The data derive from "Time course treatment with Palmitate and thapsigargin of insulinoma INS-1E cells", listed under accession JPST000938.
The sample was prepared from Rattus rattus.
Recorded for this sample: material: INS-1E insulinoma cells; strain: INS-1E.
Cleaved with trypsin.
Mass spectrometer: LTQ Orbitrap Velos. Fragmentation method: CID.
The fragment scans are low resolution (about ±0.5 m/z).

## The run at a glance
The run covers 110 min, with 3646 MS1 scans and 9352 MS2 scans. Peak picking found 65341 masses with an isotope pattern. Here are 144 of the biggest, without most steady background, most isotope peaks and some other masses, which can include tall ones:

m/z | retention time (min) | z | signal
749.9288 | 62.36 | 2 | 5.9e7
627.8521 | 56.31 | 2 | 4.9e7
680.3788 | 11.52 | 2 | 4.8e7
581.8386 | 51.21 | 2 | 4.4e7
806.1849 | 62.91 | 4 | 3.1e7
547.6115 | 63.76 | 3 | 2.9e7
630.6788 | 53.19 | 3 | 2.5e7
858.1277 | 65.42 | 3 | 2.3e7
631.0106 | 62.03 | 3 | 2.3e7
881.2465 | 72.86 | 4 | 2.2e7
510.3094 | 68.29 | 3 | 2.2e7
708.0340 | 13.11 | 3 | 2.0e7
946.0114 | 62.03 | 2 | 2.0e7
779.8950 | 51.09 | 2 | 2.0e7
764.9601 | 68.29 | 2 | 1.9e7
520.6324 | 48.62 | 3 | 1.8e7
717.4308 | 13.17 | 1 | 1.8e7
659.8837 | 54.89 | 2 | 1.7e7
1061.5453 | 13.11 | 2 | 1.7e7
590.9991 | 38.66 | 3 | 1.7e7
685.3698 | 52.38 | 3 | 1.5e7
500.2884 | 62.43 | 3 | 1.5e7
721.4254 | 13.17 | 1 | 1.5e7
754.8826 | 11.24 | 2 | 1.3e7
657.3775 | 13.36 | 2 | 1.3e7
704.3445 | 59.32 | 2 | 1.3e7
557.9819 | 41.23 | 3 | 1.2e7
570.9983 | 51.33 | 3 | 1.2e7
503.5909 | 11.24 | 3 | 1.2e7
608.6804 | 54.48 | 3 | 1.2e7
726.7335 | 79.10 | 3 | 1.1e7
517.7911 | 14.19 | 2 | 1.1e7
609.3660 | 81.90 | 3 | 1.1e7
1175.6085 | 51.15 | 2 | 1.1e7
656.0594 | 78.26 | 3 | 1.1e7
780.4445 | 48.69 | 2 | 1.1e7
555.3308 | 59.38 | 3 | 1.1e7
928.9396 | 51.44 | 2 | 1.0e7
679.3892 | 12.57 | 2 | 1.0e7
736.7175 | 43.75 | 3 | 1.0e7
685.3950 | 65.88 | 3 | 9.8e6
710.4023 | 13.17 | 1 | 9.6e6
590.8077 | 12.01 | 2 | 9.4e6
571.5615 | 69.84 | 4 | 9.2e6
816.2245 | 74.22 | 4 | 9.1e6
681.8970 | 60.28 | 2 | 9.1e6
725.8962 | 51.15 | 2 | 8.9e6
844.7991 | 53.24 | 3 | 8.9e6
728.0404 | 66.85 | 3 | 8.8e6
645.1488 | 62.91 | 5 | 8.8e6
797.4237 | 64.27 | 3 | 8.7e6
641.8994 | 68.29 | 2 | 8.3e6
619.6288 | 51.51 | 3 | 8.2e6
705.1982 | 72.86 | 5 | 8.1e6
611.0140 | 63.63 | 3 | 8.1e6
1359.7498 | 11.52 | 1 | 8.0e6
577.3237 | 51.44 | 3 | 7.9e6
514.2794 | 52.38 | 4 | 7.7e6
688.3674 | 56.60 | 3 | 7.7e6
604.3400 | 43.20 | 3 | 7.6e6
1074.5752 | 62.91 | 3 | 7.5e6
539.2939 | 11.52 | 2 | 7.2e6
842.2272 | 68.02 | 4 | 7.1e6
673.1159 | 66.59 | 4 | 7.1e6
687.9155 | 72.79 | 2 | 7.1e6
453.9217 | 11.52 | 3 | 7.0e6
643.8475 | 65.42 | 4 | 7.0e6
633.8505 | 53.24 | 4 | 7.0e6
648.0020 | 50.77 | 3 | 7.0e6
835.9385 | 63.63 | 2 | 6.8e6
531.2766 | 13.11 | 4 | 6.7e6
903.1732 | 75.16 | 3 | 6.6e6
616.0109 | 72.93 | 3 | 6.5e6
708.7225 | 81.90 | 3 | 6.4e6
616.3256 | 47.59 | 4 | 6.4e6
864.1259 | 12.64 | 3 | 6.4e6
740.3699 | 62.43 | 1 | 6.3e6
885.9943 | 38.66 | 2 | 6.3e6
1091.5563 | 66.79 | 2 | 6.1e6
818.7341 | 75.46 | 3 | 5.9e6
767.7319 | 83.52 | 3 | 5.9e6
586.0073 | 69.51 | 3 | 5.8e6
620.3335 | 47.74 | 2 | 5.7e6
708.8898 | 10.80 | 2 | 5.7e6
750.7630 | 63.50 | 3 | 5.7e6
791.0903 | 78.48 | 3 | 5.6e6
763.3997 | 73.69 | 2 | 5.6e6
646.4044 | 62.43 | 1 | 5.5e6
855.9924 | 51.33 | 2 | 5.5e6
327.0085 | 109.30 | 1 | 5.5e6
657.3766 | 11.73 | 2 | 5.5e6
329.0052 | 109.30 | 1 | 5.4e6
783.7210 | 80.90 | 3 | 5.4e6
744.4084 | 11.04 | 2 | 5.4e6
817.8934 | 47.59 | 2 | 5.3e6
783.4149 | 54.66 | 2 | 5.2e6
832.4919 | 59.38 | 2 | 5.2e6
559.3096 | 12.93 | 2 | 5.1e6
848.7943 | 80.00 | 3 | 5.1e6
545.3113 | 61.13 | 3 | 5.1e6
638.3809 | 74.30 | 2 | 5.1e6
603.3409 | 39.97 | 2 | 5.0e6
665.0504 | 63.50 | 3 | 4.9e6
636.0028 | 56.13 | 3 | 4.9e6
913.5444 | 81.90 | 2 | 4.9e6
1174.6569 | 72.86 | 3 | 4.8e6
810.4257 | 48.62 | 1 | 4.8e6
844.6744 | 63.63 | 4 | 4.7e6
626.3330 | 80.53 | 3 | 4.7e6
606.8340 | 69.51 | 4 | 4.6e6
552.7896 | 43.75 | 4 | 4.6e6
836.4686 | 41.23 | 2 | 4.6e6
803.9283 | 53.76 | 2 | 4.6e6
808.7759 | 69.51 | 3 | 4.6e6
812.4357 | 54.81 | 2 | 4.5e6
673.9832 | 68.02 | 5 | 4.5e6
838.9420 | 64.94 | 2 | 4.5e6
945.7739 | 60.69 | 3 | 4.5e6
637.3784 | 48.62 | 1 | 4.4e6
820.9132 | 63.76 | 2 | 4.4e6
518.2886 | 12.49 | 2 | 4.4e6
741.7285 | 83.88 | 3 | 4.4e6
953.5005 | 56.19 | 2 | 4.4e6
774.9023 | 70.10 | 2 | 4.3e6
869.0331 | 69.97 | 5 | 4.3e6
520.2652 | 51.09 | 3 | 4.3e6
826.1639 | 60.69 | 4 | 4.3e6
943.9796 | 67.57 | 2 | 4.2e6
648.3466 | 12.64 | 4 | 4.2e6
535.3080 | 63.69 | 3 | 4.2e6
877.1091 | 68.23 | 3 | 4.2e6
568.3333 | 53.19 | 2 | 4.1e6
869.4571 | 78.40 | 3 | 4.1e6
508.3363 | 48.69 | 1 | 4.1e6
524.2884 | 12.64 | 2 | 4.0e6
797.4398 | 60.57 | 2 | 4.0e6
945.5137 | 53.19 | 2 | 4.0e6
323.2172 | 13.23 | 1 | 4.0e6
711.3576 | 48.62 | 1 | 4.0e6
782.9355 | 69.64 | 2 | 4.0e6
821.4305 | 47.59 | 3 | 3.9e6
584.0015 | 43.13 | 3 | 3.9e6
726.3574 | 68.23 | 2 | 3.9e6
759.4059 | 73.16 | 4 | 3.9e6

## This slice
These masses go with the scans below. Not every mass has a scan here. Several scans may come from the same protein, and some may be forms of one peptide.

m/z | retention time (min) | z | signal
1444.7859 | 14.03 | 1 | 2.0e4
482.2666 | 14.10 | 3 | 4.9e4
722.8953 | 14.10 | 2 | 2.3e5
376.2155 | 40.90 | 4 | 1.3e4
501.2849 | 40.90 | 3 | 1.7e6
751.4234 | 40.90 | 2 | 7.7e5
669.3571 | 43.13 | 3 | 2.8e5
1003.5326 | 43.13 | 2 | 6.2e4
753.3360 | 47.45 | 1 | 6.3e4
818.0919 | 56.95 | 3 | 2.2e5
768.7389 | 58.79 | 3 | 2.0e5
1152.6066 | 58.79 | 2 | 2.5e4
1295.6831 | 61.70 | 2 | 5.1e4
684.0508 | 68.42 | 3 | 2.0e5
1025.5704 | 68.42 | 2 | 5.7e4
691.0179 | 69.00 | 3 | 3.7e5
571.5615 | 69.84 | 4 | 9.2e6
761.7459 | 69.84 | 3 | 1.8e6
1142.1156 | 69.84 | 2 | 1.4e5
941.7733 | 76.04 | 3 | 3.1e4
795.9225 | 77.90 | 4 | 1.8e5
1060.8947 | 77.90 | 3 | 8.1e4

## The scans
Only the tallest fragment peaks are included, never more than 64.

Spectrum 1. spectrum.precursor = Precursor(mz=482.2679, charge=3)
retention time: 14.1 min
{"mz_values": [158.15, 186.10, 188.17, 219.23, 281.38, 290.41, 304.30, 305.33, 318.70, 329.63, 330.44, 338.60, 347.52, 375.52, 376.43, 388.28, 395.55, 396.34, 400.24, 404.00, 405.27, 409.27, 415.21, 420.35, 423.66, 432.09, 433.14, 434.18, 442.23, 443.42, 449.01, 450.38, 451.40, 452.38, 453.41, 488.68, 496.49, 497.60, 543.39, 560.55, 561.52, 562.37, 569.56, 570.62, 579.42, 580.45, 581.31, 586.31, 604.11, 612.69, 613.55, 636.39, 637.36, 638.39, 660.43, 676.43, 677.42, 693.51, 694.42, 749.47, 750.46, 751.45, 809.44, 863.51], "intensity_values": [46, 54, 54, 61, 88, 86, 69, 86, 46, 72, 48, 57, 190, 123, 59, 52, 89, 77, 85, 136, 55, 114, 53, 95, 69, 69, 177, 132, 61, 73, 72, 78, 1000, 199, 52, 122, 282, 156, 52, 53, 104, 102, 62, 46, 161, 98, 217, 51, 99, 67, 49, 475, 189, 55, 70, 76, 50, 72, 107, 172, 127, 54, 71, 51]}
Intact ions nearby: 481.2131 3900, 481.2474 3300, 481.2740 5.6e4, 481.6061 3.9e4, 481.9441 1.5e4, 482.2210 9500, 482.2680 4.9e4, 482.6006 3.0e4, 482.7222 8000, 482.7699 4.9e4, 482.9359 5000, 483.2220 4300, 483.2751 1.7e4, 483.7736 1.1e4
Assignment: [iTRAQ8plex]-M[Oxidation]EGNLEK[iTRAQ8plex]
Conf.: 0.90
Fragment assignments:
347.52	y3++
433.14	y5++ or b5++
451.40	y1+
581.31	b2+
693.51	y3+

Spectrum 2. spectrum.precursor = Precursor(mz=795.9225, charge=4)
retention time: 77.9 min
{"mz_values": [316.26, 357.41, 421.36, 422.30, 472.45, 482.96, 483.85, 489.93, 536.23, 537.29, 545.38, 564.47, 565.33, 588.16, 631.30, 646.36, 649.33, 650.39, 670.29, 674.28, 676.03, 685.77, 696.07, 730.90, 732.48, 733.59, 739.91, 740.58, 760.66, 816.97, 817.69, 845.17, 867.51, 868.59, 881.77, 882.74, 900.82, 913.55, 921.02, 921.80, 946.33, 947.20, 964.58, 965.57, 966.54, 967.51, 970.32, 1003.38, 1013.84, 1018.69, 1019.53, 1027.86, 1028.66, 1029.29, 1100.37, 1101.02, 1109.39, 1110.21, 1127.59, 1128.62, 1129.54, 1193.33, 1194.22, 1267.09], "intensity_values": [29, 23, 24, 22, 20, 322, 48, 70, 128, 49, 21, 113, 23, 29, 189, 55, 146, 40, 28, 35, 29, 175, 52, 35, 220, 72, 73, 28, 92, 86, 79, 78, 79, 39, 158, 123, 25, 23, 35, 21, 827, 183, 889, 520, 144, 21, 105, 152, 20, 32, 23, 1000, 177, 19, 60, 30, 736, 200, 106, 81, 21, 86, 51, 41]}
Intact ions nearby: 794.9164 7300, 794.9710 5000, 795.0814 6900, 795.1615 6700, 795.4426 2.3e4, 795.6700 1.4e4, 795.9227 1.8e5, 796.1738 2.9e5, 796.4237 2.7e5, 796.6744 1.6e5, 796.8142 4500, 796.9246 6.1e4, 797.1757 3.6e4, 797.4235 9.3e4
Assignment: [iTRAQ8plex]-LK[iTRAQ8plex]QPSEVELEEYYPAFLDM[Oxidation]VR
Conf.: 0.99
Fragment assignments:
421.36	y3+
482.96	y8++
489.93	b3++
536.23	y4+
537.29	y4+ M+1
564.47	y9++
631.30	y5-H2O+
649.33	y5+
650.39	y5+ M+1
696.07	b7++
760.66	b8++
816.97	b9++
867.51	y7+
868.59	y7+ M+1
881.77	b10++
946.33	b11++
964.58	y8+
965.57	y8+ M+1
1027.86	b12++
1109.39	b13++
1127.59	y9+
1128.62	y9+ M+1
1193.33	b15++

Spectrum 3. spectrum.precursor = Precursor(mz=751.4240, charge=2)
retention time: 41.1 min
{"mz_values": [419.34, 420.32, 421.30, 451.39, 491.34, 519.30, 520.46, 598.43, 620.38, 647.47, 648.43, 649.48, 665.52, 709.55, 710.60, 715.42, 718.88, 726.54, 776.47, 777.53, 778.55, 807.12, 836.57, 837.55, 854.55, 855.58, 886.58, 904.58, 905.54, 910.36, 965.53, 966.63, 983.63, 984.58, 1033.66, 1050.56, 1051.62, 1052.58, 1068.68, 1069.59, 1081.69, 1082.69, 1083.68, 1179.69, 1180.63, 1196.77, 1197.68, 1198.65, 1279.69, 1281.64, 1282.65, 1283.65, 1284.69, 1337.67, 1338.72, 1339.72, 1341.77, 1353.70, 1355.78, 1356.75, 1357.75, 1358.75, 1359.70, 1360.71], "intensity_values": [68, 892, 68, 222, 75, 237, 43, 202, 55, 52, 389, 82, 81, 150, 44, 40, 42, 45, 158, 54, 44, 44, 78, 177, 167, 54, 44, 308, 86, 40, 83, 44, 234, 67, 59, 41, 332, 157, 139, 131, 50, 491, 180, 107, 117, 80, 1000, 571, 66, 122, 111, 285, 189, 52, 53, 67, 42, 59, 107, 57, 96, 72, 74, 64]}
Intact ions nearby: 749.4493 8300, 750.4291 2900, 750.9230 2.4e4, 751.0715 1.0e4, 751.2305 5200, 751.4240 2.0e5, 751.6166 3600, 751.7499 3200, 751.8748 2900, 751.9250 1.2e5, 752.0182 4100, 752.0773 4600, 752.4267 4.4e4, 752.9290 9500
Assignment: [iTRAQ8plex]-DVEQQFK[iTRAQ8plex]
Conf.: 0.99
Fragment assignments:
420.32	b1+
421.30	b1+ M+1
451.39	y1+
491.34	a2+
519.30	b2+
520.46	b2+ M+1
598.43	y2+
620.38	a3+
648.43	b3+
649.48	b3+ M+1
709.55	y3-NH3+
710.60	y3-NH3+ M+1
726.54	y3+
776.47	b4+
777.53	b4+ M+1
836.57	y4-H2O+
837.55	y4-NH3+
854.55	y4+
855.58	y4+ M+1
886.58	b5-H2O+
904.58	b5+
905.54	b5+ M+1
965.53	y5-H2O+
983.63	y5+
984.58	y5+ M+1
1033.66	b6-H2O+
1051.62	b6+
1052.58	b6+ M+1
1082.69	y6+
1083.68	y6+ M+1

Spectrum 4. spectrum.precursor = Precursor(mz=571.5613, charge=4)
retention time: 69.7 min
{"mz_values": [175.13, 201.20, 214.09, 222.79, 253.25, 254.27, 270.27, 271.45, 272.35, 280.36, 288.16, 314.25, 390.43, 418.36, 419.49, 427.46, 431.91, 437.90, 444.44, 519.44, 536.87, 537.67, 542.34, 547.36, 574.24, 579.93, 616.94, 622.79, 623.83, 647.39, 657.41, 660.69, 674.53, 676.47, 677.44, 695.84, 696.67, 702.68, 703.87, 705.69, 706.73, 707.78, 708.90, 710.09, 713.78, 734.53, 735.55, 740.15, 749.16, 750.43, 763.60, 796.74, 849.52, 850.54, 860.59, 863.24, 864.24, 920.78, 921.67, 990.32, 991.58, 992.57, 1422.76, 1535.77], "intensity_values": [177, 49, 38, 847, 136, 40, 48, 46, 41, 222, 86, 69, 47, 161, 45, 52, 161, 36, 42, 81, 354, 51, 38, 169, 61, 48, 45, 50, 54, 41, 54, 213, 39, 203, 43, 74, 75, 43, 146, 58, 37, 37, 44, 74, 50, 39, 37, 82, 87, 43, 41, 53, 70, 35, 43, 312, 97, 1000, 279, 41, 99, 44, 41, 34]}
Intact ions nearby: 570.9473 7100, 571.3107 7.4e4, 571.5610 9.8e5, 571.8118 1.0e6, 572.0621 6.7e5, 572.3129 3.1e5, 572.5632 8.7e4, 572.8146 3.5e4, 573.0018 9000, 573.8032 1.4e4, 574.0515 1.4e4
Assignment: [iTRAQ8plex]-IEESIDRVYSLDDIRR
Conf.: 0.99
Fragment assignments:
175.13	y1+
222.79	y3++
280.36	y4++
314.25	y2-NH3+
390.43	a1+
418.36	b1+
419.49	b1+ M+1
431.91	y10+++
437.90	y7++
444.44	y3+
519.44	a2+ or y8++
536.87	y13+++
542.34	y4-NH3+
547.36	b2+
623.83	b8++
657.41	y5-NH3+
674.53	y5+
676.47	b3+
677.44	b3+ M+1
740.15	b10-H2O++
749.16	b10++
763.60	b4+
863.24	b12++
920.78	b13++
991.58	b6+
992.57	b6+ M+1

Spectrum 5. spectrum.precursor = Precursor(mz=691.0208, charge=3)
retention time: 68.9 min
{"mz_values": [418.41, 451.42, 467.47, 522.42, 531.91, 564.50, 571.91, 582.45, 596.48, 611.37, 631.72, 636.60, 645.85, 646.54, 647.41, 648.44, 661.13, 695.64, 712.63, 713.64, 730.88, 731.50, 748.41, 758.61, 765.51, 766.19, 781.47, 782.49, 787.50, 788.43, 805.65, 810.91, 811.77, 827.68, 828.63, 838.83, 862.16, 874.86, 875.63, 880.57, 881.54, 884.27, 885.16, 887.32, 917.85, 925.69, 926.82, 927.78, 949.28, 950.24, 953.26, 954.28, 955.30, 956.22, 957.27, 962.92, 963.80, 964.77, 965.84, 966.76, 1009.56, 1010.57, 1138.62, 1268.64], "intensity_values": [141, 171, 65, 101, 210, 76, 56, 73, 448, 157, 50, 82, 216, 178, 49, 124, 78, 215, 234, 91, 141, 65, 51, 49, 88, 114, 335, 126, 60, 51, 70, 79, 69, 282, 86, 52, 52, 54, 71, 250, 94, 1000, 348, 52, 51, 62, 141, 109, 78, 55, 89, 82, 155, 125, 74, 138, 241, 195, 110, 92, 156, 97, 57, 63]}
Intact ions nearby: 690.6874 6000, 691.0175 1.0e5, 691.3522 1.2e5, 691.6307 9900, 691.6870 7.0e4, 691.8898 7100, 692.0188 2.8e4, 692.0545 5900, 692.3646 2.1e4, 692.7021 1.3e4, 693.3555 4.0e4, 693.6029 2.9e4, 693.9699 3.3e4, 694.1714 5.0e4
Assignment: [iTRAQ8plex]-LTEREEEVVAC[Carbamidomethyl]FER
Conf.: 0.99
Fragment assignments:
418.41	b1+
451.42	y3+
467.47	b5++
531.91	b6++
596.48	b7++
611.37	y4+
645.85	b8++
648.44	b3+
695.64	b9++
712.63	y11++
730.88	b10++
781.47	y6+
782.49	y6+ M+1
787.50	b4-NH3+
810.91	b11++
827.68	y13++
875.63	b12-H2O++
880.57	y7+
881.54	y7+ M+1
884.27	b12++
949.28	b13++
1009.56	y8+
1010.57	y8+ M+1
1138.62	y9+

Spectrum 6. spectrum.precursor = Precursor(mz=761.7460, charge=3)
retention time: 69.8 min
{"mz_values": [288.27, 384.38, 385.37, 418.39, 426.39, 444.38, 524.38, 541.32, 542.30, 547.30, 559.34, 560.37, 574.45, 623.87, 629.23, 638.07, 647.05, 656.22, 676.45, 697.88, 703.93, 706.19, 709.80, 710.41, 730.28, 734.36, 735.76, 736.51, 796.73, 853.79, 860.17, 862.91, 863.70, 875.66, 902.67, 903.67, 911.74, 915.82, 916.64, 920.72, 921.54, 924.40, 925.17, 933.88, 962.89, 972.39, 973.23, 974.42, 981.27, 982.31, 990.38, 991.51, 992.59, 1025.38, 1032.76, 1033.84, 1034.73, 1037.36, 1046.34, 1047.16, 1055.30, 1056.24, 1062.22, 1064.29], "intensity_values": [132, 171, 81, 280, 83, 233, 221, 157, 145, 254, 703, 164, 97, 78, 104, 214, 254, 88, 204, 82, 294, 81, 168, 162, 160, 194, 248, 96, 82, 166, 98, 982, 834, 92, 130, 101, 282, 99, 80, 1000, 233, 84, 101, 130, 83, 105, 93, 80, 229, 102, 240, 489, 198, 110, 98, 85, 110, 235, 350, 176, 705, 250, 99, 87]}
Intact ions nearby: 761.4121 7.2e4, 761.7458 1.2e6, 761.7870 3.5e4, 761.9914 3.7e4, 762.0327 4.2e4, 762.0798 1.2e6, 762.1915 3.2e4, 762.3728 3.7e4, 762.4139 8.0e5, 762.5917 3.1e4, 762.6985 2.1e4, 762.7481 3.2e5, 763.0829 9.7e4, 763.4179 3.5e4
The same neutral mass as scan 4, at another charge and at about the same time. Shared peaks include scan 4's b1+, b2+, b3+, b6+, b8++, b12++, b13++ and y3+.
Assignment: [iTRAQ8plex]-IEESIDRVYSLDDIRR
Conf.: 0.99
Fragment assignments:
418.39	b1+
444.38	y3+
541.32	y4-H2O+
547.30	b2+
559.34	y4+
560.37	y4+ M+1
574.45	b7++
623.87	b8++
647.05	y10++
676.45	b3+
862.91	b12++
920.72	b13++
991.51	b6+
992.59	b6+ M+1
1037.36	y8+
1046.34	b15-H2O++
1055.30	b15++

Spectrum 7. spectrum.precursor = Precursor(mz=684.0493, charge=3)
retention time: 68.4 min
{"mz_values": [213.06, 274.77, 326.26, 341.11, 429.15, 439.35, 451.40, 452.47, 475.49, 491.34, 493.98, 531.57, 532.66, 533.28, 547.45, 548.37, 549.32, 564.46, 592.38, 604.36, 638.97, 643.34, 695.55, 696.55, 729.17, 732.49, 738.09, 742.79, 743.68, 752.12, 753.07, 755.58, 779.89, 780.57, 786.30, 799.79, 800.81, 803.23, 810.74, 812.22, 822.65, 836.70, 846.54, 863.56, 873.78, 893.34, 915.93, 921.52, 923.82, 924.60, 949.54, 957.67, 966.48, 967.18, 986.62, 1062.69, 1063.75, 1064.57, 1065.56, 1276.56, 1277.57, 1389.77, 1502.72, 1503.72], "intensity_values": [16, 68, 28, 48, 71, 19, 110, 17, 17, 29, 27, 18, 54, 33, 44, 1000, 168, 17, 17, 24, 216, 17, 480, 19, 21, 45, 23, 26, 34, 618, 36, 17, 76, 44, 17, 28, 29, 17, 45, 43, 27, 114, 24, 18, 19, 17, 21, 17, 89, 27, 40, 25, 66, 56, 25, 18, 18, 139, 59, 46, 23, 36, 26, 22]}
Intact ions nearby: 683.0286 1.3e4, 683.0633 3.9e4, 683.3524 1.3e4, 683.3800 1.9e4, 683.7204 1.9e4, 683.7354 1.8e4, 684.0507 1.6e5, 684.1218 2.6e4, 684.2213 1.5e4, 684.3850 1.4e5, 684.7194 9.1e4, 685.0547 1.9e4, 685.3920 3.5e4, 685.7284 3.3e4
Assignment: [iTRAQ8plex]-GELQNW[Dioxidation]PDLLPK[iTRAQ8plex]
Conf.: 0.90
Fragment assignments:
274.77	y2++
451.40	y1+
452.47	y1+ M+1
491.34	b2+
493.98	y6++
548.37	y2+
549.32	y2+ M+1
604.36	b3+
638.97	b8++
695.55	b9++
732.49	b4+
752.12	b10++
780.57	y10++
836.70	y11-NH3++
846.54	b5+
986.62	y6+
1064.57	b6+
1065.56	b6+ M+1
1276.56	b8+
1277.57	b8+ M+1
1389.77	b9+
1502.72	b10+
1503.72	b10+ M+1

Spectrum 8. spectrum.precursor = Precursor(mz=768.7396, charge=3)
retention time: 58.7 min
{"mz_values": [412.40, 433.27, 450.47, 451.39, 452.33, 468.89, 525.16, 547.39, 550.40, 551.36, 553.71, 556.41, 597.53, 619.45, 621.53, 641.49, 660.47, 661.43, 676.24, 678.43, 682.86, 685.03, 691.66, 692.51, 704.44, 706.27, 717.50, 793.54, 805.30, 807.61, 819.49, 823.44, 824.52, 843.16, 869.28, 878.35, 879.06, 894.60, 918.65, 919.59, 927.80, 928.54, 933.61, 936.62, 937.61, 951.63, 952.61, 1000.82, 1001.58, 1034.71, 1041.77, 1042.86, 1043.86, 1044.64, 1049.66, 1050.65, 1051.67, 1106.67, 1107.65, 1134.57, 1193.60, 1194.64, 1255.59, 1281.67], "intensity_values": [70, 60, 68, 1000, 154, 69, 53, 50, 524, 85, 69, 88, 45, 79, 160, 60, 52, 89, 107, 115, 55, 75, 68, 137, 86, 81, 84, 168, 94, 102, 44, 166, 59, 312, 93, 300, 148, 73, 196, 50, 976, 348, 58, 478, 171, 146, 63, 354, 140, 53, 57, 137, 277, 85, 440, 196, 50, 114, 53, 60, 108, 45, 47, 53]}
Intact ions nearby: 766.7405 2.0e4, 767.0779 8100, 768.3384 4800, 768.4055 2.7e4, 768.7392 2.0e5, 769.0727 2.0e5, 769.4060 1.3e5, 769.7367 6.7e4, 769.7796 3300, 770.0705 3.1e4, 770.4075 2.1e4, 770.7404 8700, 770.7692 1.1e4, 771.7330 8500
Assignment: [iTRAQ8plex]-QENFILGSC[Carbamidomethyl]GTDQVK[iTRAQ8plex]
Conf.: 0.99
Fragment assignments:
433.27	b1+
451.39	y1+
452.33	y1+ M+1
547.39	y7-H2O++
550.40	y2+
551.36	y2+ M+1
556.41	y7++
597.53	b8++
619.45	y9-H2O++
660.47	y3-H2O+
661.43	y3-NH3+
678.43	y3+
685.03	y10++
706.27	b10++
793.54	y4+
823.44	b4+
824.52	b4+ M+1
878.35	b13++
894.60	y5+
918.65	b14-H2O++ or b5-H2O+
927.80	b14++
933.61	y6-H2O+
936.62	y14++ or b5+
951.63	y6+
952.61	y6+ M+1
1049.66	b6+
1050.65	b6+ M+1
1106.67	b7+
1107.65	b7+ M+1
1193.60	b8+
1194.64	b8+ M+1
1255.59	y9+

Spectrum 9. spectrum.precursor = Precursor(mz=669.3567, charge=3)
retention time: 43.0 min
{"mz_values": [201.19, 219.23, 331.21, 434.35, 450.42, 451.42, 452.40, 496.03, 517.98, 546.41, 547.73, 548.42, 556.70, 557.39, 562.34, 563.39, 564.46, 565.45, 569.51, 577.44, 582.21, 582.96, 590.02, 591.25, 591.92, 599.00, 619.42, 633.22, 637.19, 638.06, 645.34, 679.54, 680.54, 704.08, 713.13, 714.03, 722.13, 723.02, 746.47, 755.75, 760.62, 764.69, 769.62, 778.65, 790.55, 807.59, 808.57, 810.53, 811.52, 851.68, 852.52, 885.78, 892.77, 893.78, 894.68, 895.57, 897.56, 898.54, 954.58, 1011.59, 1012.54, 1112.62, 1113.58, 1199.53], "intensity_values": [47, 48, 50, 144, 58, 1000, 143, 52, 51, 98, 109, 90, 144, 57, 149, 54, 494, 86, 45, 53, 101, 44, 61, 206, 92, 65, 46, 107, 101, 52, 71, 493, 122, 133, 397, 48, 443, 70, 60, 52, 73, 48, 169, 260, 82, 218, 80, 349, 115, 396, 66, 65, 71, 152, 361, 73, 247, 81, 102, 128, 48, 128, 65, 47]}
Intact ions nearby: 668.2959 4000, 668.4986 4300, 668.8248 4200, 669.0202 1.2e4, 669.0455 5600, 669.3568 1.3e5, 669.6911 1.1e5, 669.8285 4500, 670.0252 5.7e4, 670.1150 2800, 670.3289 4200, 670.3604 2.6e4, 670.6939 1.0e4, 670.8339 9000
Assignment: [iTRAQ8plex]-EQTFSGGTSQDIK[iTRAQ8plex]
Conf.: 0.99
Fragment assignments:
434.35	b1+
451.42	y1+
452.40	y1+ M+1
517.98	y7-H2O++
546.41	y8-H2O++ or y2-H2O+
556.70	b8++
562.34	b2+
563.39	b2+ M+1
564.46	y2+
565.45	y2+ M+1
590.02	y9-H2O++
599.00	y9++
645.34	b3-H2O+
679.54	y3+
680.54	y3+ M+1
713.13	b11-H2O++
722.13	b11++
769.62	b12-H2O++
778.65	b12++
790.55	y4-NH3+
807.59	y4+
808.57	y4+ M+1
810.53	b4+
811.52	b4+ M+1
894.68	y5+
895.57	y5+ M+1
897.56	b5+
898.54	b5+ M+1
954.58	b6+
1011.59	b7+
1012.54	b7+ M+1
1112.62	b8+
1113.58	b8+ M+1
1199.53	b9+

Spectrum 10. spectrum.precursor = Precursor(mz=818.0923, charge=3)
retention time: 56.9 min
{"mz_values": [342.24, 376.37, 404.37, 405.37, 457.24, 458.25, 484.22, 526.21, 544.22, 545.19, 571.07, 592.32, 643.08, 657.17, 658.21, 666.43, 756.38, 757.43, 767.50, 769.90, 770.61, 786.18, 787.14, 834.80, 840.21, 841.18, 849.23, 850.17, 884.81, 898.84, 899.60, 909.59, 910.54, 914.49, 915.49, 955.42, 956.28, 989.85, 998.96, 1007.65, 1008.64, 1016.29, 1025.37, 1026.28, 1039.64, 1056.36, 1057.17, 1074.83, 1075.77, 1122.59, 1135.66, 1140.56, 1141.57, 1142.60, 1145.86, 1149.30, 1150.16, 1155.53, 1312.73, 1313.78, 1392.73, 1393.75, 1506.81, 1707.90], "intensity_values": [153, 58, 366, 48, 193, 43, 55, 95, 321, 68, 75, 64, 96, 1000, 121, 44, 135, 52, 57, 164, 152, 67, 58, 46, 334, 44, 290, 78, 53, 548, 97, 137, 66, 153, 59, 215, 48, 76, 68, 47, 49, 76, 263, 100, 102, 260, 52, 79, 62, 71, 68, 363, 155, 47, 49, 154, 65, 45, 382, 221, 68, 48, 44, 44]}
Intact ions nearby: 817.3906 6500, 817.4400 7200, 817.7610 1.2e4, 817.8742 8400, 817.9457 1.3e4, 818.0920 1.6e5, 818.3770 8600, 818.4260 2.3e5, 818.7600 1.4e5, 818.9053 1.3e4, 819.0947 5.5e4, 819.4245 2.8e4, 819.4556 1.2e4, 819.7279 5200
Assignment: [iTRAQ8plex]-VPRLPATSGEPESAVISN[Deamidated]GEH
Conf.: 0.98
Fragment assignments:
342.24	y3+
376.37	a1+
404.37	b1+
405.37	b1+ M+1
457.24	y4+
458.25	y4+ M+1
526.21	y5-H2O+
544.22	y5+
545.19	y5+ M+1
571.07	y11++
592.32	b9++
657.17	b10++ or y6+
756.38	y7+
757.43	y7+ M+1
769.90	b12++
770.61	b4+
840.21	b14-H2O++
849.23	b14++
898.84	b15++ or y18++
914.49	y9+
915.49	y9+ M+1
955.42	b16++
1025.37	y20++
1039.64	b7+
1056.36	b18++
1122.59	y11-H2O+
1140.56	y11+
1141.57	y11+ M+1
1149.30	b20++
1312.73	b10+
1313.78	b10+ M+1

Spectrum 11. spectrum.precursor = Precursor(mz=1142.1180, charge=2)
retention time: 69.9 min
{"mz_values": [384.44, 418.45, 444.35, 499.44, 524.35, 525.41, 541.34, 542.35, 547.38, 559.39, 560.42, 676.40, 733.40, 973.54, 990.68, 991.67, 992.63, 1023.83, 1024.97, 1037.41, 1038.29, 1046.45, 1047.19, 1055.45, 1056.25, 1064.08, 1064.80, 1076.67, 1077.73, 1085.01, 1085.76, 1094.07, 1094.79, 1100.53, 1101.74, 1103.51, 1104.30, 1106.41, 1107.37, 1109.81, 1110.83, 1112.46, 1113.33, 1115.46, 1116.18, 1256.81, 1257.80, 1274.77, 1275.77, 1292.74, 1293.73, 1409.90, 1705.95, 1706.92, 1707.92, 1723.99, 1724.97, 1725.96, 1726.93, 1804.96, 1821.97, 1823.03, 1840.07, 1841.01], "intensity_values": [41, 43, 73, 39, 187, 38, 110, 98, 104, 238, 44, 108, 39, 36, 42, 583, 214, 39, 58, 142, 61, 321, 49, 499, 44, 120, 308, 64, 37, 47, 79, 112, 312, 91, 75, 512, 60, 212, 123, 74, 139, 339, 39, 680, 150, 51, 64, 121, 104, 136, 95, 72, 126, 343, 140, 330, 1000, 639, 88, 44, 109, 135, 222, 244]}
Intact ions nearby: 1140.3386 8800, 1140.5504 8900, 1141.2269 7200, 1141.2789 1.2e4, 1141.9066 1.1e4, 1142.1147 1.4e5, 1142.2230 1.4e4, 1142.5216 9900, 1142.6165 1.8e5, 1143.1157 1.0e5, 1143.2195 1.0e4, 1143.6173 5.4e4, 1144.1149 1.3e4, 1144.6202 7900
The same neutral mass as scan 6, in a different charge state and at about the same time. Shared peaks include scan 6's b1+, b2+, b3+, b6+, b15++, y3+, y4+ and y8+.
Assignment: [iTRAQ8plex]-IEESIDRVYSLDDIRR
Conf.: 0.99
Fragment assignments:
418.45	b1+
444.35	y3+
541.34	y4-H2O+
547.38	b2+
559.39	y4+
560.42	y4+ M+1
676.40	b3+
973.54	b6-H2O+
991.67	b6+
992.63	b6+ M+1
1037.41	y8+
1038.29	y8+ M+1
1055.45	b15++
1274.77	y10-H2O+
1275.77	y10-H2O+ M+1
1292.74	y10+
1293.73	y10+ M+1
1409.90	b9+
1706.92	b12-H2O+
1724.97	b12+
1725.96	b12+ M+1
1821.97	b13-H2O+
1823.03	b13-NH3+
1840.07	b13+
1841.01	b13+ M+1

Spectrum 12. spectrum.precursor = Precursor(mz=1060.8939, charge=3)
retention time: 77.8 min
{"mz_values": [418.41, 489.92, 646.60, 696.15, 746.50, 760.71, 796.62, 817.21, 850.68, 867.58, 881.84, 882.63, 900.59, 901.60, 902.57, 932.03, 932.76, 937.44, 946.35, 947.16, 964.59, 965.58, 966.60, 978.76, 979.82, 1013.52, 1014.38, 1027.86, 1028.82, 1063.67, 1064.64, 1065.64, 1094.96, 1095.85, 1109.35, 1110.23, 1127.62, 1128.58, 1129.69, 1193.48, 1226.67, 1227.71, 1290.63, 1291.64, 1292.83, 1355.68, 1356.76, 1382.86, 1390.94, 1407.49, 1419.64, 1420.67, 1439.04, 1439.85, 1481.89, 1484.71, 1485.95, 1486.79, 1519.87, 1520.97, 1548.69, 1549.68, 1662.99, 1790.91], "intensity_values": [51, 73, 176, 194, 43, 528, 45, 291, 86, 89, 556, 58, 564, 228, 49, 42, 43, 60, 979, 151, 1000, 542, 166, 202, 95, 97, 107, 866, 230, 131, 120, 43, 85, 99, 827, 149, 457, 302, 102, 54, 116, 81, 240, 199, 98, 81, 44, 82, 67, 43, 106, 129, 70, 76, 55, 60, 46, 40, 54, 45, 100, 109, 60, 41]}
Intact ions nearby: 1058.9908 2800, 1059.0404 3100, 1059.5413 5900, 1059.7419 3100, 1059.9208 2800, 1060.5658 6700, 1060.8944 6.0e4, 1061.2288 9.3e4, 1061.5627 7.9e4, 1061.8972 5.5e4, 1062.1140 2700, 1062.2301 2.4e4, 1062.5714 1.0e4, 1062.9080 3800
Same neutral mass as scan 2, at another charge and at about the same time. Shared peaks include scan 2's b10++, b11++, b12++, b13++, b15++, y7+, y8+ and y9+.
Assignment: [iTRAQ8plex]-LK[iTRAQ8plex]QPSEVELEEYYPAFLDM[Oxidation]VR
Conf.: 0.99
Fragment assignments:
418.41	b1+
489.92	b3++
646.60	b6++
696.15	b7++
760.71	b8++
796.62	y6+
817.21	b9++
850.68	b2+
867.58	y7+
881.84	b10++
946.35	b11++
964.59	y8+
965.58	y8+ M+1
978.76	b3+
979.82	b3+ M+1
1027.86	b12++
1109.35	b13++
1127.62	y9+
1128.58	y9+ M+1
1193.48	b15++
1290.63	y10+
1291.64	y10+ M+1
1390.94	b7+
1419.64	y11+
1519.87	b8+
1520.97	b8+ M+1
1548.69	y12+
1549.68	y12+ M+1
1790.91	y14+

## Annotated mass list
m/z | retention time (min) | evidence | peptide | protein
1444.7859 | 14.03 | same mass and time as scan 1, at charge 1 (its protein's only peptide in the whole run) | [iTRAQ8plex]-M[Oxidation]EGNLEK[iTRAQ8plex] | Tceal9 (rests on one peptide)
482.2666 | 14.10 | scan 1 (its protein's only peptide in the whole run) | [iTRAQ8plex]-M[Oxidation]EGNLEK[iTRAQ8plex] | Tceal9 (rests on one peptide)
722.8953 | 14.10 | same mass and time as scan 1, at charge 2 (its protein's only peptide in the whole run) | [iTRAQ8plex]-M[Oxidation]EGNLEK[iTRAQ8plex] | Tceal9 (rests on one peptide)
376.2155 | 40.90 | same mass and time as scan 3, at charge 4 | [iTRAQ8plex]-DVEQQFK[iTRAQ8plex] | Mcm6
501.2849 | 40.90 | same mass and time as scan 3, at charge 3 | [iTRAQ8plex]-DVEQQFK[iTRAQ8plex] | Mcm6
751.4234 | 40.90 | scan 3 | [iTRAQ8plex]-DVEQQFK[iTRAQ8plex] | Mcm6
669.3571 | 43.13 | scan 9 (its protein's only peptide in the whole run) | [iTRAQ8plex]-EQTFSGGTSQDIK[iTRAQ8plex] | Thrap3 (rests on one peptide)
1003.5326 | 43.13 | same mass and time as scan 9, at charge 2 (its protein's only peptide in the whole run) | [iTRAQ8plex]-EQTFSGGTSQDIK[iTRAQ8plex] | Thrap3 (rests on one peptide)
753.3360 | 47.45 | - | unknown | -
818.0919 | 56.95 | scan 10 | [iTRAQ8plex]-VPRLPATSGEPESAVISN[Deamidated]GEH | Hmgcs1
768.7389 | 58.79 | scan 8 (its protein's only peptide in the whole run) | [iTRAQ8plex]-QENFILGSC[Carbamidomethyl]GTDQVK[iTRAQ8plex] | Rogdi (rests on one peptide)
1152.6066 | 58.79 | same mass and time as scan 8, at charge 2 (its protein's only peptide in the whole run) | [iTRAQ8plex]-QENFILGSC[Carbamidomethyl]GTDQVK[iTRAQ8plex] | Rogdi (rests on one peptide)
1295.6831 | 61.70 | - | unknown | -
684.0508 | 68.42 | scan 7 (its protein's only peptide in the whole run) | [iTRAQ8plex]-GELQNW[Dioxidation]PDLLPK[iTRAQ8plex] | Tnpo1 (rests on one peptide)
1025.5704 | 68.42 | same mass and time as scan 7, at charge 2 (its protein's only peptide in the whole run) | [iTRAQ8plex]-GELQNW[Dioxidation]PDLLPK[iTRAQ8plex] | Tnpo1 (rests on one peptide)
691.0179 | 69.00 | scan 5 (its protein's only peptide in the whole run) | [iTRAQ8plex]-LTEREEEVVAC[Carbamidomethyl]FER | Ttc7a (rests on one peptide)
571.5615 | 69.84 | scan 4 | [iTRAQ8plex]-IEESIDRVYSLDDIRR | Mcm6
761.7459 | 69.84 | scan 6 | [iTRAQ8plex]-IEESIDRVYSLDDIRR | Mcm6
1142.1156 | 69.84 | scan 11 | [iTRAQ8plex]-IEESIDRVYSLDDIRR | Mcm6
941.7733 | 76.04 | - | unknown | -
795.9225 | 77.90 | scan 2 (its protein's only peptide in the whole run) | [iTRAQ8plex]-LK[iTRAQ8plex]QPSEVELEEYYPAFLDM[Oxidation]VR | Sin3b (rests on one peptide)
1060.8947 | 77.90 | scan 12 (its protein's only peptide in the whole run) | [iTRAQ8plex]-LK[iTRAQ8plex]QPSEVELEEYYPAFLDM[Oxidation]VR | Sin3b (rests on one peptide)

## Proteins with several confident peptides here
- Scans 3, 4, 6 and 11: 2 peptides of DNA replication licensing factor MCM6 (Mcm6, B2RYL5, Rattus norvegicus). These scans cover residues 167-173 and 559-574 of its 821 residues.